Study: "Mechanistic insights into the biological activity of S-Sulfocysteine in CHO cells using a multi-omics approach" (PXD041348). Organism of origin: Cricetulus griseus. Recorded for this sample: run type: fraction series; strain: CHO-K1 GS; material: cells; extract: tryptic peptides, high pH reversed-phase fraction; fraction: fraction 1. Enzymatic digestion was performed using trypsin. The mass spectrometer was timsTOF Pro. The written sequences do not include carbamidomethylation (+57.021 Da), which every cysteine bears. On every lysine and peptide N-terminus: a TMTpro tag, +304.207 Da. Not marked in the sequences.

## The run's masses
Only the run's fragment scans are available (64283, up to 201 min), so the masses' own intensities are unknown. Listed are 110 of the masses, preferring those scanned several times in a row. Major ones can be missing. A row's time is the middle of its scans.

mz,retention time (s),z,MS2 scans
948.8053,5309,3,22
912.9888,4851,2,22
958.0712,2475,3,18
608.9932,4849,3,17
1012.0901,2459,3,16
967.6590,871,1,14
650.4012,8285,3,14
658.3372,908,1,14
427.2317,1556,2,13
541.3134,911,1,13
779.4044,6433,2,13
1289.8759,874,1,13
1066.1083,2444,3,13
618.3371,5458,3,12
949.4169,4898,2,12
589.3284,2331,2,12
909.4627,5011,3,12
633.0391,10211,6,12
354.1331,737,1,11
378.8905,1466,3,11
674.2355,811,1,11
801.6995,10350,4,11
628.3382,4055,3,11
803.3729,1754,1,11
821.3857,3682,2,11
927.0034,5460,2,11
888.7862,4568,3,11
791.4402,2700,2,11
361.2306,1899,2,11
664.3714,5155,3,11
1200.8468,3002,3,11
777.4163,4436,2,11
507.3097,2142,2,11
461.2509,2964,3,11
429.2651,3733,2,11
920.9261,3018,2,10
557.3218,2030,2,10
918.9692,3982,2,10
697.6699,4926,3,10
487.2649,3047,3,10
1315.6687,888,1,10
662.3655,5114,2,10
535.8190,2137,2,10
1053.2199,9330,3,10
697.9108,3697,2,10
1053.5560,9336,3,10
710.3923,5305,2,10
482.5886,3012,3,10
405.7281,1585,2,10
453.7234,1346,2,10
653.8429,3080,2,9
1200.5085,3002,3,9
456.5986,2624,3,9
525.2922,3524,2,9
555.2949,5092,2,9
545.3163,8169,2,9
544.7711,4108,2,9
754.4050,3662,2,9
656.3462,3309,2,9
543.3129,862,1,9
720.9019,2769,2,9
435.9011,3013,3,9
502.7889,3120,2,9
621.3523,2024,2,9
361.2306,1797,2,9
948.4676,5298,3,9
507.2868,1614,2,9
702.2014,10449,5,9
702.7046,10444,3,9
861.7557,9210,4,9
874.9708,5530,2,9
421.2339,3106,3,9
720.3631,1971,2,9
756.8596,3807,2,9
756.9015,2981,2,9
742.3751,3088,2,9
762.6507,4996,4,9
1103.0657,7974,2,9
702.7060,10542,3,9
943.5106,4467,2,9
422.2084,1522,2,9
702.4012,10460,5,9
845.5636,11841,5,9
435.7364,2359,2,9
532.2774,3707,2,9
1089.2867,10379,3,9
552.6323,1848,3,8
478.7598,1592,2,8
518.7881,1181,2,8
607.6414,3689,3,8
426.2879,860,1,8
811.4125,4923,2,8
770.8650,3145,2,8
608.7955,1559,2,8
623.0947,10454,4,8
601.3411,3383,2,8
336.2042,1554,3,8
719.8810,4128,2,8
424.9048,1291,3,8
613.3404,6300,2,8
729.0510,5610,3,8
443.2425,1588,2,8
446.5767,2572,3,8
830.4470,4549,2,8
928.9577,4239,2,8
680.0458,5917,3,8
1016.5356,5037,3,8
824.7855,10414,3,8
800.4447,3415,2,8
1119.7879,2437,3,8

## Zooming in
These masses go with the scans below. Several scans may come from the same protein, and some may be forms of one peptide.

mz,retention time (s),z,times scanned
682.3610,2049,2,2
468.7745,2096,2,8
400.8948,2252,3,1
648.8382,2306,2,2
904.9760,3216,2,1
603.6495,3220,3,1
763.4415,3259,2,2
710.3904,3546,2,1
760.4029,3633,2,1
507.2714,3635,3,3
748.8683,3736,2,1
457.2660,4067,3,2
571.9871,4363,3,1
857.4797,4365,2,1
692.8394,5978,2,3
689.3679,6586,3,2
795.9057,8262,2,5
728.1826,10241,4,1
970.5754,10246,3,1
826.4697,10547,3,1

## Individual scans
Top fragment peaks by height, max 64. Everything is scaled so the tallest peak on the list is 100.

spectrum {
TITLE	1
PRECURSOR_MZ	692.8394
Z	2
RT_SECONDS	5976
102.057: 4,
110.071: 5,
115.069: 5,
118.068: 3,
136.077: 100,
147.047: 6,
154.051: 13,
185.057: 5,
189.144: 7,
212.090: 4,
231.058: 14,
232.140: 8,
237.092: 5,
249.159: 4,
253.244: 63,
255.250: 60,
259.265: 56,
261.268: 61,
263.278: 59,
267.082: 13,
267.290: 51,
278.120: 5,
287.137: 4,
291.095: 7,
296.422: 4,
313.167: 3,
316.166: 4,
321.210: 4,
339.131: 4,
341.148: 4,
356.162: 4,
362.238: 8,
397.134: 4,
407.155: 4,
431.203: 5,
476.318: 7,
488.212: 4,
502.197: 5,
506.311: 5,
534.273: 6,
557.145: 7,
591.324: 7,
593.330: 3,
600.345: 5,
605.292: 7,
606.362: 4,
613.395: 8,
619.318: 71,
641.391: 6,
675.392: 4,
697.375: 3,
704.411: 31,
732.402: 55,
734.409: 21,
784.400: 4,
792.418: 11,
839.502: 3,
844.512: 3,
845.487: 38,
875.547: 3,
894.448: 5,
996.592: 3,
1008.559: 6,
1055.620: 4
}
Matches:
- GPCIIYNED: 0.90
From: Large ribosomal subunit protein uL4 (Rpl4, A0A9J7FZF7)
Peak annotations: 136.077 is imm. Y | 619.318 is b_3 | 732.402 is b_4 | 845.487 is b_5 | 704.411 is a_4 | 362.238 is b_1 | 591.324 is a_3 | 1008.559 is b_6 | 407.155 is internal-YNE

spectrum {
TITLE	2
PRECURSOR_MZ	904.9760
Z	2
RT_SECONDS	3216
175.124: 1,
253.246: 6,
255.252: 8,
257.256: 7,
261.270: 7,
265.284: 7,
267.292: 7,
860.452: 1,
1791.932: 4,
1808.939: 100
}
Matches:
- SQTGVGDQTIQNTR: 0.60
From: Exocyst complex component Sec8 (Exoc4, A0A8C2M746), if the peptide is right
Peak annotations: 1808.939 is parent | 860.452 is y_7

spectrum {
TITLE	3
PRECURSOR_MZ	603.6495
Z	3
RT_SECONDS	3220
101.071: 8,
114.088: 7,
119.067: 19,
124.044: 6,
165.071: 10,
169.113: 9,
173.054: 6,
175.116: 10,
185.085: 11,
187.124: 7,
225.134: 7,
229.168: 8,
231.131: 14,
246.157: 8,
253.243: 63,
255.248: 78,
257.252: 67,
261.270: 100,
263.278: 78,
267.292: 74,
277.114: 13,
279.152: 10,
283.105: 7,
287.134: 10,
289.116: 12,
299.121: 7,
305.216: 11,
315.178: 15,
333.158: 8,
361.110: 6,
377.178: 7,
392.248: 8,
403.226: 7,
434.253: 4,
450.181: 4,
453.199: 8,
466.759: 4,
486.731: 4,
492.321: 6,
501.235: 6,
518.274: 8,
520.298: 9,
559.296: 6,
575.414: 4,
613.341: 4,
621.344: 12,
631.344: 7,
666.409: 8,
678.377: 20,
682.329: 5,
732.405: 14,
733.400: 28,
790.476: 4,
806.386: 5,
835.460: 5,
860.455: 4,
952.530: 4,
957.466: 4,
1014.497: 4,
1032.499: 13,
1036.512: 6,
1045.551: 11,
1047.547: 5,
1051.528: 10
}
Matches:
- SQTGVGDQTIQNTR: 0.90
From: Exocyst complex component Sec8 (Exoc4, A0A8C2M746)
Peak annotations: 678.377 is b_4 | 732.405 is y_6 | 1032.499 is y_9 | 621.344 is b_3 | 175.116 is y_1 | 520.298 is b_2 | 392.248 is b_1 | 101.071 is imm. Q | 518.274 is y_4 | 631.344 is y_5 | 501.235 is y_4-NH3 | 613.341 is y_5-H2O | 1014.497 is y_9-H2O | 860.455 is y_7 | 957.466 is y_8-H2O

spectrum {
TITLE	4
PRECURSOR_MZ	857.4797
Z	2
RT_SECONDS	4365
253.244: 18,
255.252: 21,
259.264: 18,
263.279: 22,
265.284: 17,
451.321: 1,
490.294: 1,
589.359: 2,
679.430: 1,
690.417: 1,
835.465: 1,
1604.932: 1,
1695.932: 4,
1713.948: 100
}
Matches:
- NAVTTEDVEK: 0.90
From: Phosphoserine aminotransferase (Psat1, A0A8C2QFJ2)
Peak annotations: 1713.948 is parent | 589.359 is b_3 | 490.294 is b_2 | 690.417 is b_4 | 679.430 is y_3 | 451.321 is y_1

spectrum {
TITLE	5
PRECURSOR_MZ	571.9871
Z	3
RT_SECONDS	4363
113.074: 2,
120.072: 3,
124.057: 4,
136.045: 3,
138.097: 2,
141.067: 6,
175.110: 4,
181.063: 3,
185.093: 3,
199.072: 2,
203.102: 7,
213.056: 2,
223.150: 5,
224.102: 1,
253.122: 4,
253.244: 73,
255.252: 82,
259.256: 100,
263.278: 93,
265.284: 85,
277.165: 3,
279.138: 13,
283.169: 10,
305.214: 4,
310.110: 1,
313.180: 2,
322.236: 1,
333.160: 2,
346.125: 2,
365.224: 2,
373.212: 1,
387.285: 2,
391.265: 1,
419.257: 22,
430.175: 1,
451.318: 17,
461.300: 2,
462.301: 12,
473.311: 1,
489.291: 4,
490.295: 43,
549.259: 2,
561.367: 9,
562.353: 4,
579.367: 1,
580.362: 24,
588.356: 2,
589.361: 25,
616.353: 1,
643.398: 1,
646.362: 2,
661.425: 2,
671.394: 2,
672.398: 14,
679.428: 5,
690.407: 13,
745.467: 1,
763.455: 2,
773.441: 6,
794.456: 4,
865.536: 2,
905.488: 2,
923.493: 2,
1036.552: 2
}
The same neutral mass as scan 4, at another charge and at about the same time. Shared peaks include that scan's b_2, b_3, b_4, y_1 and y_3.
Matches:
- NAVTTEDVEK: 0.99
From: Phosphoserine aminotransferase (Psat1, A0A8C2QFJ2)
Peak annotations: 490.295 is b_2 | 589.361 is b_3 | 580.362 is y_2 | 419.257 is b_1 | 451.318 is y_1 | 672.398 is b_4-H2O | 690.407 is b_4 | 462.301 is a_2 | 561.367 is a_3 | 773.441 is b_5-H2O | 679.428 is y_3 | 794.456 is y_4 | 305.214 is cleaved tag | 562.353 is y_2-H2O | 346.125 is internal-TED | 905.488 is y_5-H2O | 661.425 is y_3-H2O | 923.493 is y_5 | 391.265 is a_1

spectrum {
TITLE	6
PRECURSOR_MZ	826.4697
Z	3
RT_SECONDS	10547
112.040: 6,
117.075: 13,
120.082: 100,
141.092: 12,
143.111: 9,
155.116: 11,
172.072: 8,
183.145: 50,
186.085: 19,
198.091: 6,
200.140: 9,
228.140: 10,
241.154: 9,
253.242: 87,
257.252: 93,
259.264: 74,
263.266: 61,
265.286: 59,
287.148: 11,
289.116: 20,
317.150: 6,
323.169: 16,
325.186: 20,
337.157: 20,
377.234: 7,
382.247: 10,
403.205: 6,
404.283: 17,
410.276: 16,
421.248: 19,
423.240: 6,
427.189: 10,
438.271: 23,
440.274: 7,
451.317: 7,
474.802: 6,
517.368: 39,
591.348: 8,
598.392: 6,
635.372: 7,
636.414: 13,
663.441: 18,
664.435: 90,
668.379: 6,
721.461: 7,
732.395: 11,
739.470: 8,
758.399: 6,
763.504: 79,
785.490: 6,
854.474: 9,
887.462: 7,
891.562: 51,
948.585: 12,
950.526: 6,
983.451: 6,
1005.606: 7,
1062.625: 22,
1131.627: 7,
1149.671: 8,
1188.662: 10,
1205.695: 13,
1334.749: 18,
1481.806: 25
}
Matches:
- VIFVQGGGSGQFSAVPLNLIGL: 0.99
From: Phosphoserine aminotransferase (Psat1, A0A8C2QFJ2)
Peak annotations: 120.082 is imm. F | 664.435 is b_3 | 763.504 is b_4 | 891.562 is b_5 | 517.368 is b_2 | 1481.806 is b_12 | 438.271 is internal-PLNL | 1062.625 is b_8 | 325.186 is internal-PLN | 1334.749 is b_11 | 404.283 is b_1 | 948.585 is b_6 | 1188.662 is b_10-H2O | 172.072 is internal-GGG | 739.470 is y_7 | 1005.606 is b_7

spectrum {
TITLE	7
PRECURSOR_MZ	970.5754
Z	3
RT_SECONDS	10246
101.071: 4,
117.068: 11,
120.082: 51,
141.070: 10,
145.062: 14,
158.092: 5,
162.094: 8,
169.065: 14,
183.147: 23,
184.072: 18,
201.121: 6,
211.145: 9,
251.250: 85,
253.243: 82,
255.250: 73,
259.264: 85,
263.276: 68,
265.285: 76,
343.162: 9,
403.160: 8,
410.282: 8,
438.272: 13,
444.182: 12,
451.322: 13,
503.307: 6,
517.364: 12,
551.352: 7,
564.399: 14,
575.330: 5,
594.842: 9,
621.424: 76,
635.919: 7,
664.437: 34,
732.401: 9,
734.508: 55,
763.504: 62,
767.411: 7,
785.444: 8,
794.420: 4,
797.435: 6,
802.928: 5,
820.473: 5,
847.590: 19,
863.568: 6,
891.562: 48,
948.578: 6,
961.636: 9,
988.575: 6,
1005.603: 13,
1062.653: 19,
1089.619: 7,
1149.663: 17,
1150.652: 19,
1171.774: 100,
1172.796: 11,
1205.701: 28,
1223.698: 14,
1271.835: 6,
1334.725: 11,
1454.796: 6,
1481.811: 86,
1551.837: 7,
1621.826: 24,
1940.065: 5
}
Against scan 6, the neutral mass is about 432.32 Da heavier. Shared peaks include that scan's b_2, b_3, b_4, b_5, b_6, b_7, b_11 and b_12. Shifted by that mass: that scan's y_7 to 1171.774 (y_8 here).
Matches:
- VIFVQGGGSGQFSAVPLNLIGLK: 0.99
From: Phosphoserine aminotransferase (Psat1, A0A8C2QFJ2)
Peak annotations: 1171.774 is y_8 | 1481.811 is b_12 | 621.424 is y_3 | 763.504 is b_4 | 734.508 is y_4 | 120.082 is imm. F | 891.562 is b_5 | 664.437 is b_3 | 183.147 is internal-PL-CO | 847.590 is y_5 | 1149.663 is b_9 | 145.062 is internal-GS | 564.399 is y_2 | 438.272 is internal-PLNL | 1005.603 is b_7 | 451.322 is y_1 | 517.364 is b_2 | 1334.725 is b_11 | 211.145 is internal-PL | 961.636 is y_6 | 1551.837 is b_13-NH3 | 551.352 is internal-PLNLI | 635.919 is y_9++ | 948.578 is b_6 | 988.575 is b_7-NH3 | 863.568 is a_5 | 101.071 is imm. Q

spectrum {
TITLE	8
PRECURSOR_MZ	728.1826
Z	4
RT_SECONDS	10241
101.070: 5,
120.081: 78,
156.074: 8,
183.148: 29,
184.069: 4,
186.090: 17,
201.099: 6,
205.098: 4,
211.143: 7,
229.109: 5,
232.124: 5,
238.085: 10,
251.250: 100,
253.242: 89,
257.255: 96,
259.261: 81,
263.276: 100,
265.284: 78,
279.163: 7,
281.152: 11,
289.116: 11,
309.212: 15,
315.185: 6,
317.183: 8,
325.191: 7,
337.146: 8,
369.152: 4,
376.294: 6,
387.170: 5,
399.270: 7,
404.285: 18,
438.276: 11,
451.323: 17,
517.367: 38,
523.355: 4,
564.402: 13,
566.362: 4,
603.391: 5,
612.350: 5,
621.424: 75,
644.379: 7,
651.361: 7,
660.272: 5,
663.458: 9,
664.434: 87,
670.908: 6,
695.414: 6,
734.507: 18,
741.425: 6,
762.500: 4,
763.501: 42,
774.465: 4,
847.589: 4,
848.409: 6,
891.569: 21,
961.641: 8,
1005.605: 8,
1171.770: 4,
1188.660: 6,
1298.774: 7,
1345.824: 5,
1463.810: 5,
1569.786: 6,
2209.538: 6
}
Same neutral mass as scan 7, at another charge and at about the same time. Shared peaks include scan 7's b_7, y_1, y_2, y_3, y_4, y_5, y_6 and y_8.
Matches:
- VIFVQGGGSGQFSAVPLNLIGLK: 0.99
From: Phosphoserine aminotransferase (Psat1, A0A8C2QFJ2)
Peak annotations: 664.434 is b_3 | 120.081 is imm. F | 621.424 is y_3 | 763.501 is b_4 | 517.367 is b_2 | 891.569 is b_5 | 404.285 is b_1 | 734.507 is y_4 | 451.323 is y_1 | 564.402 is y_2 | 1005.605 is b_7 | 961.641 is y_6 | 1188.660 is b_10-H2O | 1463.810 is b_12-H2O | 101.070 is imm. Q | 847.589 is y_5 | 1171.770 is y_8

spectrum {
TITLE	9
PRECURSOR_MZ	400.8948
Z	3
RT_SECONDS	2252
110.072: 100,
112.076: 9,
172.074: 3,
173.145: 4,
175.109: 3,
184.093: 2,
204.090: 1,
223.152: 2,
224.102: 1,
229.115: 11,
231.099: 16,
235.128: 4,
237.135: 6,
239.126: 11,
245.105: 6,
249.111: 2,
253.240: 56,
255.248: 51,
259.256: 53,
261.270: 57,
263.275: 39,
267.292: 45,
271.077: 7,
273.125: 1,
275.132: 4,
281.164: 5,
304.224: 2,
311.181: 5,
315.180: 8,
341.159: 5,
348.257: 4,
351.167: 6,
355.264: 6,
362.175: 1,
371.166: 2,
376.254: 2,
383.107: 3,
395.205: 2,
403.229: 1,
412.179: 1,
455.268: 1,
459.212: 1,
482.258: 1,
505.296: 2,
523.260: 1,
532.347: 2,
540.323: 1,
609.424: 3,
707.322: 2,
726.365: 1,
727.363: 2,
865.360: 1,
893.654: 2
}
Matches:
- AVGEHIDR: 0.85
From: AN1-type zinc finger protein 2B isoform X3 (Zfand2b, A0A9J7F8B9)
Peak annotations: 110.072 is imm. H | 348.257 is a_1 | 532.347 is b_3 | 376.254 is b_1 | 523.260 is y_4-NH3 | 403.229 is y_3 | 726.365 is y_6

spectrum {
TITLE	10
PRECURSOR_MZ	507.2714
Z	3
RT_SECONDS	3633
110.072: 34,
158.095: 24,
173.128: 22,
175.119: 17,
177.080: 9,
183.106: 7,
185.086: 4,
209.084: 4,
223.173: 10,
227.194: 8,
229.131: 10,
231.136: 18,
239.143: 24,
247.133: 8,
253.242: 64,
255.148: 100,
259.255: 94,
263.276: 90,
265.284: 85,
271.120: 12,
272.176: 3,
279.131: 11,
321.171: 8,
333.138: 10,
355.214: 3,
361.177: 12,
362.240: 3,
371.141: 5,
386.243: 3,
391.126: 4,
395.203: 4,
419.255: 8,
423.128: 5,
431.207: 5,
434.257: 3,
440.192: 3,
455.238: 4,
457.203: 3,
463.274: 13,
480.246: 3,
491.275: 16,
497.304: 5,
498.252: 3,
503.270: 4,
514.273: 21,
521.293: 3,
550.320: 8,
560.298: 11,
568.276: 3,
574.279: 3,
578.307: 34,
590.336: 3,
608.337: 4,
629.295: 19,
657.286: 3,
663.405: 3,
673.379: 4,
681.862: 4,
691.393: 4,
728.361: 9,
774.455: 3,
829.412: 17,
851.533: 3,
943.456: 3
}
Matches:
- GESLTVDNQPR: 0.99
From: Exocyst complex component Sec8 (Exoc4, A0A8C2M746)
Peak annotations: 255.148 is y_2-NH3 | 578.307 is b_3 | 158.095 is y_1-NH3 | 514.273 is y_4 | 629.295 is y_5 | 175.119 is y_1 | 829.412 is y_7 | 491.275 is b_2 | 560.298 is b_3-H2O | 728.361 is y_6 | 550.320 is a_3 | 673.379 is b_4-H2O | 691.393 is b_4 | 362.240 is b_1 | 457.203 is internal-VDNQ | 272.176 is y_2

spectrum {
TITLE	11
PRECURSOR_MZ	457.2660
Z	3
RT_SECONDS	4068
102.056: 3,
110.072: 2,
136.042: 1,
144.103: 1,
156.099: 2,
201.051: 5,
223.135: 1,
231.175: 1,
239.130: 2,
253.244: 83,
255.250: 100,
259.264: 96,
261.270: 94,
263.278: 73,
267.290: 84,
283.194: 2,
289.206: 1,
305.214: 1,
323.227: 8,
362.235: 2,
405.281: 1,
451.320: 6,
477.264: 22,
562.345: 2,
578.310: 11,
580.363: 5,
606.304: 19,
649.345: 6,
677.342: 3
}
Matches:
- GDEALEK: 0.55
- GDEAIEK: 0.35
From: Phosphoserine aminotransferase (Psat1, A0A8C2QFJ2)
Peak annotations under the best match: 477.264 is b_2 | 606.304 is b_3 | 578.310 is a_3 | 451.320 is y_1 | 649.345 is a_4 | 580.363 is y_2 | 102.056 is imm. E | 677.342 is b_4 | 362.235 is b_1 | 305.214 is cleaved tag

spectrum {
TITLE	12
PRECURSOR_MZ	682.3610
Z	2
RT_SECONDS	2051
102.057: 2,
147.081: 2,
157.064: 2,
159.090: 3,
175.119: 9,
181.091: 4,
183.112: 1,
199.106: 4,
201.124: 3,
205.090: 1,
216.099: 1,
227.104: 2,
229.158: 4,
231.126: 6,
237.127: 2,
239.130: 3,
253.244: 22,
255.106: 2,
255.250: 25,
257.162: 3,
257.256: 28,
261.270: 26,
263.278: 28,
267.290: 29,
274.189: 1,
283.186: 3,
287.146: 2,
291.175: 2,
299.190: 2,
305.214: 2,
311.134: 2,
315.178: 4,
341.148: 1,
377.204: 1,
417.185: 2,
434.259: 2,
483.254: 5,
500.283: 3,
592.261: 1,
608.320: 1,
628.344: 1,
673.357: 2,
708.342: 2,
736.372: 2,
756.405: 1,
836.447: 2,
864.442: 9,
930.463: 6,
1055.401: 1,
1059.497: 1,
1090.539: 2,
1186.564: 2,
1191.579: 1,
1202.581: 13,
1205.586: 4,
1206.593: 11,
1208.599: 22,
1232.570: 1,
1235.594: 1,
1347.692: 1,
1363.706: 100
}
Matches:
- ESSQQPEVR: 0.90
From: NAD-capped RNA hydrolase NUDT12 (A0A8C2LJW4)
Peak annotations: 864.442 is b_5 | 175.119 is y_1 | 930.463 is y_8 | 483.254 is y_4-NH3 | 257.162 is y_2-NH3 | 500.283 is y_4 | 736.372 is b_4 | 1090.539 is b_7 | 836.447 is a_5 | 673.357 is parent-H2O++ | 434.259 is b_1 | 305.214 is cleaved tag | 102.057 is imm. E | 756.405 is y_6 | 608.320 is b_3 | 628.344 is y_5 | 274.189 is y_2

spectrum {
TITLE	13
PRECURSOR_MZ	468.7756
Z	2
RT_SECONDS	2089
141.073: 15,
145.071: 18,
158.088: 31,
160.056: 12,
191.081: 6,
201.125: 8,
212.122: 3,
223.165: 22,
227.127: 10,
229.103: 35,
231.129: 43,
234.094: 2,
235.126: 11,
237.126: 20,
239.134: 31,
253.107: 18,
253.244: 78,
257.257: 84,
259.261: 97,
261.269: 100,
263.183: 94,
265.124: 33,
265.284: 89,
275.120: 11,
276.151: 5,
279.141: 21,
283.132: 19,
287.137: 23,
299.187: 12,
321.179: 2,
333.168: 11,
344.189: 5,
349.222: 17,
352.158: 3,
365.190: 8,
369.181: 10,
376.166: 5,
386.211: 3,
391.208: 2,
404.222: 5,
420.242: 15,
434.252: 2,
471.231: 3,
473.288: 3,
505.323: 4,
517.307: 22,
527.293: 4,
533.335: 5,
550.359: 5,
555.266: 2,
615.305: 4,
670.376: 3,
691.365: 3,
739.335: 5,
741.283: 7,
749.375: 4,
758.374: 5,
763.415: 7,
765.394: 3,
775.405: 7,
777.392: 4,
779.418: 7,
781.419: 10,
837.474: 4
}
Matches: not identified

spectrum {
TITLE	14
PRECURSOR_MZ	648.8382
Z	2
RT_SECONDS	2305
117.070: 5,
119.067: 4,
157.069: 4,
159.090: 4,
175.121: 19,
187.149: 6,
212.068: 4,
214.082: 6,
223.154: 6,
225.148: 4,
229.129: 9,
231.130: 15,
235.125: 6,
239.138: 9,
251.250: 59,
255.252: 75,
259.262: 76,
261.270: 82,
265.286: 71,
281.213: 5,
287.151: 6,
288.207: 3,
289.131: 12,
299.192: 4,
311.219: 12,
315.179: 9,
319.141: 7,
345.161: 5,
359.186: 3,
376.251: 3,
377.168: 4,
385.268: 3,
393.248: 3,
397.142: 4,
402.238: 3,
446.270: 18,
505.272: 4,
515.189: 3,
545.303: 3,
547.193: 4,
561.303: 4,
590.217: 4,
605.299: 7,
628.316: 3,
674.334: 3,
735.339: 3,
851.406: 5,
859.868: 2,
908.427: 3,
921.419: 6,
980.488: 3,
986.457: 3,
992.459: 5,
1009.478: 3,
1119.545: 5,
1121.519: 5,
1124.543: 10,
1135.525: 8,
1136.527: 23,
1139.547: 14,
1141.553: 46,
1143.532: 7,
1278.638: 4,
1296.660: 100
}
Matches:
- ASGSEDGTLR: 0.75
From: Serine-threonine kinase receptor-associated protein (Strap, A0A8C2LHH8), if the peptide is right
Peak annotations: 175.121 is y_1 | 446.270 is y_4 | 921.419 is y_9 | 851.406 is b_6 | 561.303 is y_5 | 376.251 is b_1 | 1009.478 is b_8 | 908.427 is b_7 | 288.207 is y_2

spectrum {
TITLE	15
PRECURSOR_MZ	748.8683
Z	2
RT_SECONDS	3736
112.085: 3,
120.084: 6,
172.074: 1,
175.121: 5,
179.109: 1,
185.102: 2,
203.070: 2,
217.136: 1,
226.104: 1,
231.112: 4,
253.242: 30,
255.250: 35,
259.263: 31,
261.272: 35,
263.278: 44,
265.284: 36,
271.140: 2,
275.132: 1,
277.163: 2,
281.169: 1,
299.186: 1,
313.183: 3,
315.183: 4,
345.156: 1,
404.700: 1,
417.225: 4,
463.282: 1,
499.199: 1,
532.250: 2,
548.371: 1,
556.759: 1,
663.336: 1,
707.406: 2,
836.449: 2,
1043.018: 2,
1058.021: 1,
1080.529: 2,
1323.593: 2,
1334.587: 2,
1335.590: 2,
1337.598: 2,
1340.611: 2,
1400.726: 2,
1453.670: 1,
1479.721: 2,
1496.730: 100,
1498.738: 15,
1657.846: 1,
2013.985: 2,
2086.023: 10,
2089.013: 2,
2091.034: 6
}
Matches:
- ASPFEEDQNR: 0.90
From: Pumilio RNA-binding family member 2 (Pum2, G3HDJ2)
Peak annotations: 1496.730 is parent | 175.121 is y_1 | 417.225 is y_3 | 836.449 is b_5 | 707.406 is b_4 | 1080.529 is b_7 | 532.250 is y_4 | 463.282 is b_2

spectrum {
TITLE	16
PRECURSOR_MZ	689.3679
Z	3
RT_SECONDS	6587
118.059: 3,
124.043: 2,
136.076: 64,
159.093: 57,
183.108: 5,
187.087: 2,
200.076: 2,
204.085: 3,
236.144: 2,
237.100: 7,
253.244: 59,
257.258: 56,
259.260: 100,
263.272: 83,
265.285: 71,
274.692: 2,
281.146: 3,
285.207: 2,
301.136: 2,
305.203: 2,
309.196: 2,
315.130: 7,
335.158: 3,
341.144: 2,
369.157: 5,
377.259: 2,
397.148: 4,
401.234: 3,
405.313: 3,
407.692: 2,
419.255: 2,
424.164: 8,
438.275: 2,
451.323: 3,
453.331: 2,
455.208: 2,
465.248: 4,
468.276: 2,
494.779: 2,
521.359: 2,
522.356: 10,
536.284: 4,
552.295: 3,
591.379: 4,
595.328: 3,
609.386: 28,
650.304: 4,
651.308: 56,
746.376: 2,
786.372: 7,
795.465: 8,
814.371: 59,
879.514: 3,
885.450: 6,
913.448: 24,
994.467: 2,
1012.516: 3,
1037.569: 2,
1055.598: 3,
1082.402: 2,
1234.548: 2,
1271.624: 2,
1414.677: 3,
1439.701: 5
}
Matches:
- CADYVVTGTWSAK: 0.99
From: Phosphoserine aminotransferase (Psat1, A0A8C2QFJ2)
Peak annotations: 136.076 is imm. Y | 814.371 is b_4 | 159.093 is imm. W | 651.308 is b_3 | 609.386 is y_3 | 913.448 is b_5 | 522.356 is y_2 | 795.465 is y_4 | 885.450 is a_5 | 1439.701 is b_10-H2O | 591.379 is y_3-H2O | 465.248 is b_1 | 536.284 is b_2 | 1012.516 is b_6 | 451.323 is y_1 | 305.203 is y_3++ | 1037.569 is y_7-NH3 | 1271.624 is b_9 | 468.276 is y_6-H2O++

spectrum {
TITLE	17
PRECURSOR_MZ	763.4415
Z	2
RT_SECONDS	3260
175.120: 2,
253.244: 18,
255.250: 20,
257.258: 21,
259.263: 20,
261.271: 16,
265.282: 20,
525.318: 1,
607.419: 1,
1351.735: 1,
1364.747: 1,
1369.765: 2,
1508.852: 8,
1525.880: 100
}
Matches:
- GDEALEKR: 0.90
From: Phosphoserine aminotransferase (Psat1, A0A8C2QFJ2)
Peak annotations: 1525.880 is parent | 175.120 is y_1 | 607.419 is y_2 | 525.318 is y_6++

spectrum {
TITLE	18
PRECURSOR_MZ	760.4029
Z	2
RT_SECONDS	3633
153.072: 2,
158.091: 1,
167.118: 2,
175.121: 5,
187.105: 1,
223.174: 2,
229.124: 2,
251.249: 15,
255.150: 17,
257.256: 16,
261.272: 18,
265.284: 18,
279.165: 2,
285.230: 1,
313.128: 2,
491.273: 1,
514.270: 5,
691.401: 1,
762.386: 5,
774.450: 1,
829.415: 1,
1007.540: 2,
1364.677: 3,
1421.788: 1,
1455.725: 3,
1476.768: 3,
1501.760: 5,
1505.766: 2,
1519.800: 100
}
Same neutral mass as scan 10, at another charge and at about the same time. Recurring here: that scan's b_2, b_4, y_1, y_4 and y_7.
Matches:
- GESLTVDNQPR: 0.90
From: Exocyst complex component Sec8 (Exoc4, A0A8C2M746)
Peak annotations: 1519.800 is parent | 255.150 is y_2-NH3 | 175.121 is y_1 | 514.270 is y_4 | 158.091 is y_1-NH3 | 491.273 is b_2 | 829.415 is y_7 | 691.401 is b_4

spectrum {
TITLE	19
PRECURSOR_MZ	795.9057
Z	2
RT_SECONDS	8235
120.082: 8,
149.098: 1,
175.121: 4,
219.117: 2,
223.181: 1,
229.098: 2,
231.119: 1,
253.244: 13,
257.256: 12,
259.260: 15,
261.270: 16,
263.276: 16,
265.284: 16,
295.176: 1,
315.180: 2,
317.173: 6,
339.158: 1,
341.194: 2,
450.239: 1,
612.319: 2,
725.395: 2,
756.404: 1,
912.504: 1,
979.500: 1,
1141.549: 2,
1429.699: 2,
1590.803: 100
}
Matches:
- FCIWTEGAFR: 0.90
From: Large ribosomal subunit protein uL4 (Rpl4, A0A9J7FZF7)
Peak annotations: 1590.803 is parent | 120.082 is imm. F | 175.121 is y_1 | 725.395 is b_3 | 612.319 is b_2 | 1141.549 is b_6 | 450.239 is y_4 | 979.500 is y_8

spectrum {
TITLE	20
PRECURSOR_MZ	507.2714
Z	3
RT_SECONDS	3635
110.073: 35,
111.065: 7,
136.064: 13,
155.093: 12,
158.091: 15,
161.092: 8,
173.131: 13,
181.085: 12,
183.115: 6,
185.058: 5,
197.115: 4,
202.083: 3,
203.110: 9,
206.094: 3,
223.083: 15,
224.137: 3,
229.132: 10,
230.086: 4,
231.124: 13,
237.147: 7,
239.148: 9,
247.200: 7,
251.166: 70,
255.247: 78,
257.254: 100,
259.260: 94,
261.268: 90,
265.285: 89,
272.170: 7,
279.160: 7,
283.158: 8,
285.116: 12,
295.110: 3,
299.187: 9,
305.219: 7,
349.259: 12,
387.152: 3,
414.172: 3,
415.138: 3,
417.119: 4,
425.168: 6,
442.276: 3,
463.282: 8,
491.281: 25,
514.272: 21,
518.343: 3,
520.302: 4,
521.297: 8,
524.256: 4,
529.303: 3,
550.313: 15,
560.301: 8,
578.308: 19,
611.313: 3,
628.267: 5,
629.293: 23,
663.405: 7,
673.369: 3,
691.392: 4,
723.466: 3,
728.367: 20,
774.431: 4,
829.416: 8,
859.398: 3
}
Same precursor as scan 10 and at about the same time. Recurring here: that scan's b_2, b_3, b_4, y_2, y_4, y_5, y_6 and y_7.
Matches:
- GESLTVDNQPR: 0.99
From: Exocyst complex component Sec8 (Exoc4, A0A8C2M746)
Peak annotations: 491.281 is b_2 | 629.293 is y_5 | 514.272 is y_4 | 728.367 is y_6 | 578.308 is b_3 | 158.091 is y_1-NH3 | 550.313 is a_3 | 463.282 is a_2 | 829.416 is y_7 | 560.301 is b_3-H2O | 272.170 is y_2 | 691.392 is b_4 | 774.431 is b_5-H2O

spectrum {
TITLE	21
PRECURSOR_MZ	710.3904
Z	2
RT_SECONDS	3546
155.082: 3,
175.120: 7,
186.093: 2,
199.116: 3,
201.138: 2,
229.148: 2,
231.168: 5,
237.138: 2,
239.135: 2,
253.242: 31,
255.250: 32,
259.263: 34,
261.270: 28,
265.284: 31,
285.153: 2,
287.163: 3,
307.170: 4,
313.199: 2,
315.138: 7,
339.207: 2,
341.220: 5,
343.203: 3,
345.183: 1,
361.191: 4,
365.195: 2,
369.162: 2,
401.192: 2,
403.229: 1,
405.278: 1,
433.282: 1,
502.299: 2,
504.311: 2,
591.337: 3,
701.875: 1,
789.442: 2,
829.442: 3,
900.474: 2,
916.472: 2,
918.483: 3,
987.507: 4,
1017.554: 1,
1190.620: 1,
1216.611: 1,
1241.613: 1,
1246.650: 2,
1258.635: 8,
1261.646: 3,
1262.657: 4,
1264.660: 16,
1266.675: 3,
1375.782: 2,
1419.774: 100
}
Matches:
- QASPTEVVER: 0.90
From: Pumilio RNA-binding family member 2 (Pum2, G3HDJ2)
Peak annotations: 1419.774 is parent | 175.120 is y_1 | 987.507 is y_9 | 307.170 is y_5-H2O++ | 918.483 is b_6 | 829.442 is y_7 | 591.337 is b_3 | 502.299 is y_4 | 916.472 is y_8 | 900.474 is b_6-H2O | 789.442 is b_5 | 504.311 is b_2 | 701.875 is parent-NH3++ | 1017.554 is b_7 | 403.229 is y_3 | 405.278 is a_1

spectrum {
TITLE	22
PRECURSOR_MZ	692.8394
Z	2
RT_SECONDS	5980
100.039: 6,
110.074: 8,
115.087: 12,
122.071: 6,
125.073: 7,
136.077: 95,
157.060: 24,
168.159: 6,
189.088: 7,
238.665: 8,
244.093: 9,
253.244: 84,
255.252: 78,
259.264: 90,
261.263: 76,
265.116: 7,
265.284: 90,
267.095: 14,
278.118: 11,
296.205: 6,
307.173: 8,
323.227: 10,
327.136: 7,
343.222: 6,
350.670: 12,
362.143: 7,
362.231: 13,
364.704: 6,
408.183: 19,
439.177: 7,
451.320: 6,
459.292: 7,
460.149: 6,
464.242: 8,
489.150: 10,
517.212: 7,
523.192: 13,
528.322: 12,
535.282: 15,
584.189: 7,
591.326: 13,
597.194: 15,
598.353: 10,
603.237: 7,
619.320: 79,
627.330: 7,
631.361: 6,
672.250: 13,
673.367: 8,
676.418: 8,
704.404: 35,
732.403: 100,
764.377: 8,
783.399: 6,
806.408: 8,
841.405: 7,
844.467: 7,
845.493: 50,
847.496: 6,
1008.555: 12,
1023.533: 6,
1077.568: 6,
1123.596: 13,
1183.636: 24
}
The same precursor as scan 1 and at about the same time. Shared peaks include scan 1's b_1, b_3, b_4, b_5 and b_6.
Matches:
- GPCIIYNED: 0.95
From: Large ribosomal subunit protein uL4 (Rpl4, A0A9J7FZF7)
Peak annotations: 732.403 is b_4 | 136.077 is imm. Y | 619.320 is b_3 | 845.493 is b_5 | 591.326 is a_3 | 362.231 is b_1 | 1008.555 is b_6 | 459.292 is b_2

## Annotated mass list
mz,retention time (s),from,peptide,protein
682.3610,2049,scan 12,ESSQQPEVR,NAD-capped RNA hydrolase NUDT12 (A0A8C2LJW4)
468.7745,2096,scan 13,unknown,-
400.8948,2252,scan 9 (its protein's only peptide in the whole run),AVGEHIDR,Zfand2b (rests on one peptide)
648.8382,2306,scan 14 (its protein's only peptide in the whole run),ASGSEDGTLR (uncertain),"Strap, if the peptide is right (rests on one peptide)"
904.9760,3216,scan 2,SQTGVGDQTIQNTR (uncertain),"Exoc4, if the peptide is right"
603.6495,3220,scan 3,SQTGVGDQTIQNTR,Exoc4
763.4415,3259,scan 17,GDEALEKR,Psat1
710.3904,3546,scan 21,QASPTEVVER,Pum2
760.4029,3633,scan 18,GESLTVDNQPR,Exoc4
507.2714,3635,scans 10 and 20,GESLTVDNQPR,Exoc4
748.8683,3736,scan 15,ASPFEEDQNR,Pum2
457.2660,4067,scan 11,GDEALEK (I or L uncertain),Psat1
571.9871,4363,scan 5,NAVTTEDVEK,Psat1
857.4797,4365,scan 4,NAVTTEDVEK,Psat1
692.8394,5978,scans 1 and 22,GPCIIYNED,Rpl4
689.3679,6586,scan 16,CADYVVTGTWSAK,Psat1
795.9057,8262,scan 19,FCIWTEGAFR,Rpl4
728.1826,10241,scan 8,VIFVQGGGSGQFSAVPLNLIGLK,Psat1
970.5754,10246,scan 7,VIFVQGGGSGQFSAVPLNLIGLK,Psat1
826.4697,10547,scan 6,VIFVQGGGSGQFSAVPLNLIGL,Psat1

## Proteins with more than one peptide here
- Scans 1, 19 and 22: 2 peptides of Large ribosomal subunit protein uL4 (Rpl4, A0A9J7FZF7). These scans cover residues 206-214 and 249-258 of its 423 residues.
- Scans 3, 10, 18 and 20: 2 peptides of Exocyst complex component Sec8 (Exoc4, A0A8C2M746). These scans cover residues 327-337 and 936-949 of its 975 residues. Scan 2 may belong here too.
- Scans 4, 5, 6, 7, 8, 11, 16 and 17: 6 peptides of Phosphoserine aminotransferase (Psat1, A0A8C2QFJ2). These scans cover residues 72-94, 98-110, 312-319 and 347-356 of its 370 residues.
- Scans 15 and 21: 2 peptides of Pumilio RNA-binding family member 2 (Pum2, G3HDJ2). These scans cover residues 135-144 and 179-188 of its 1064 residues.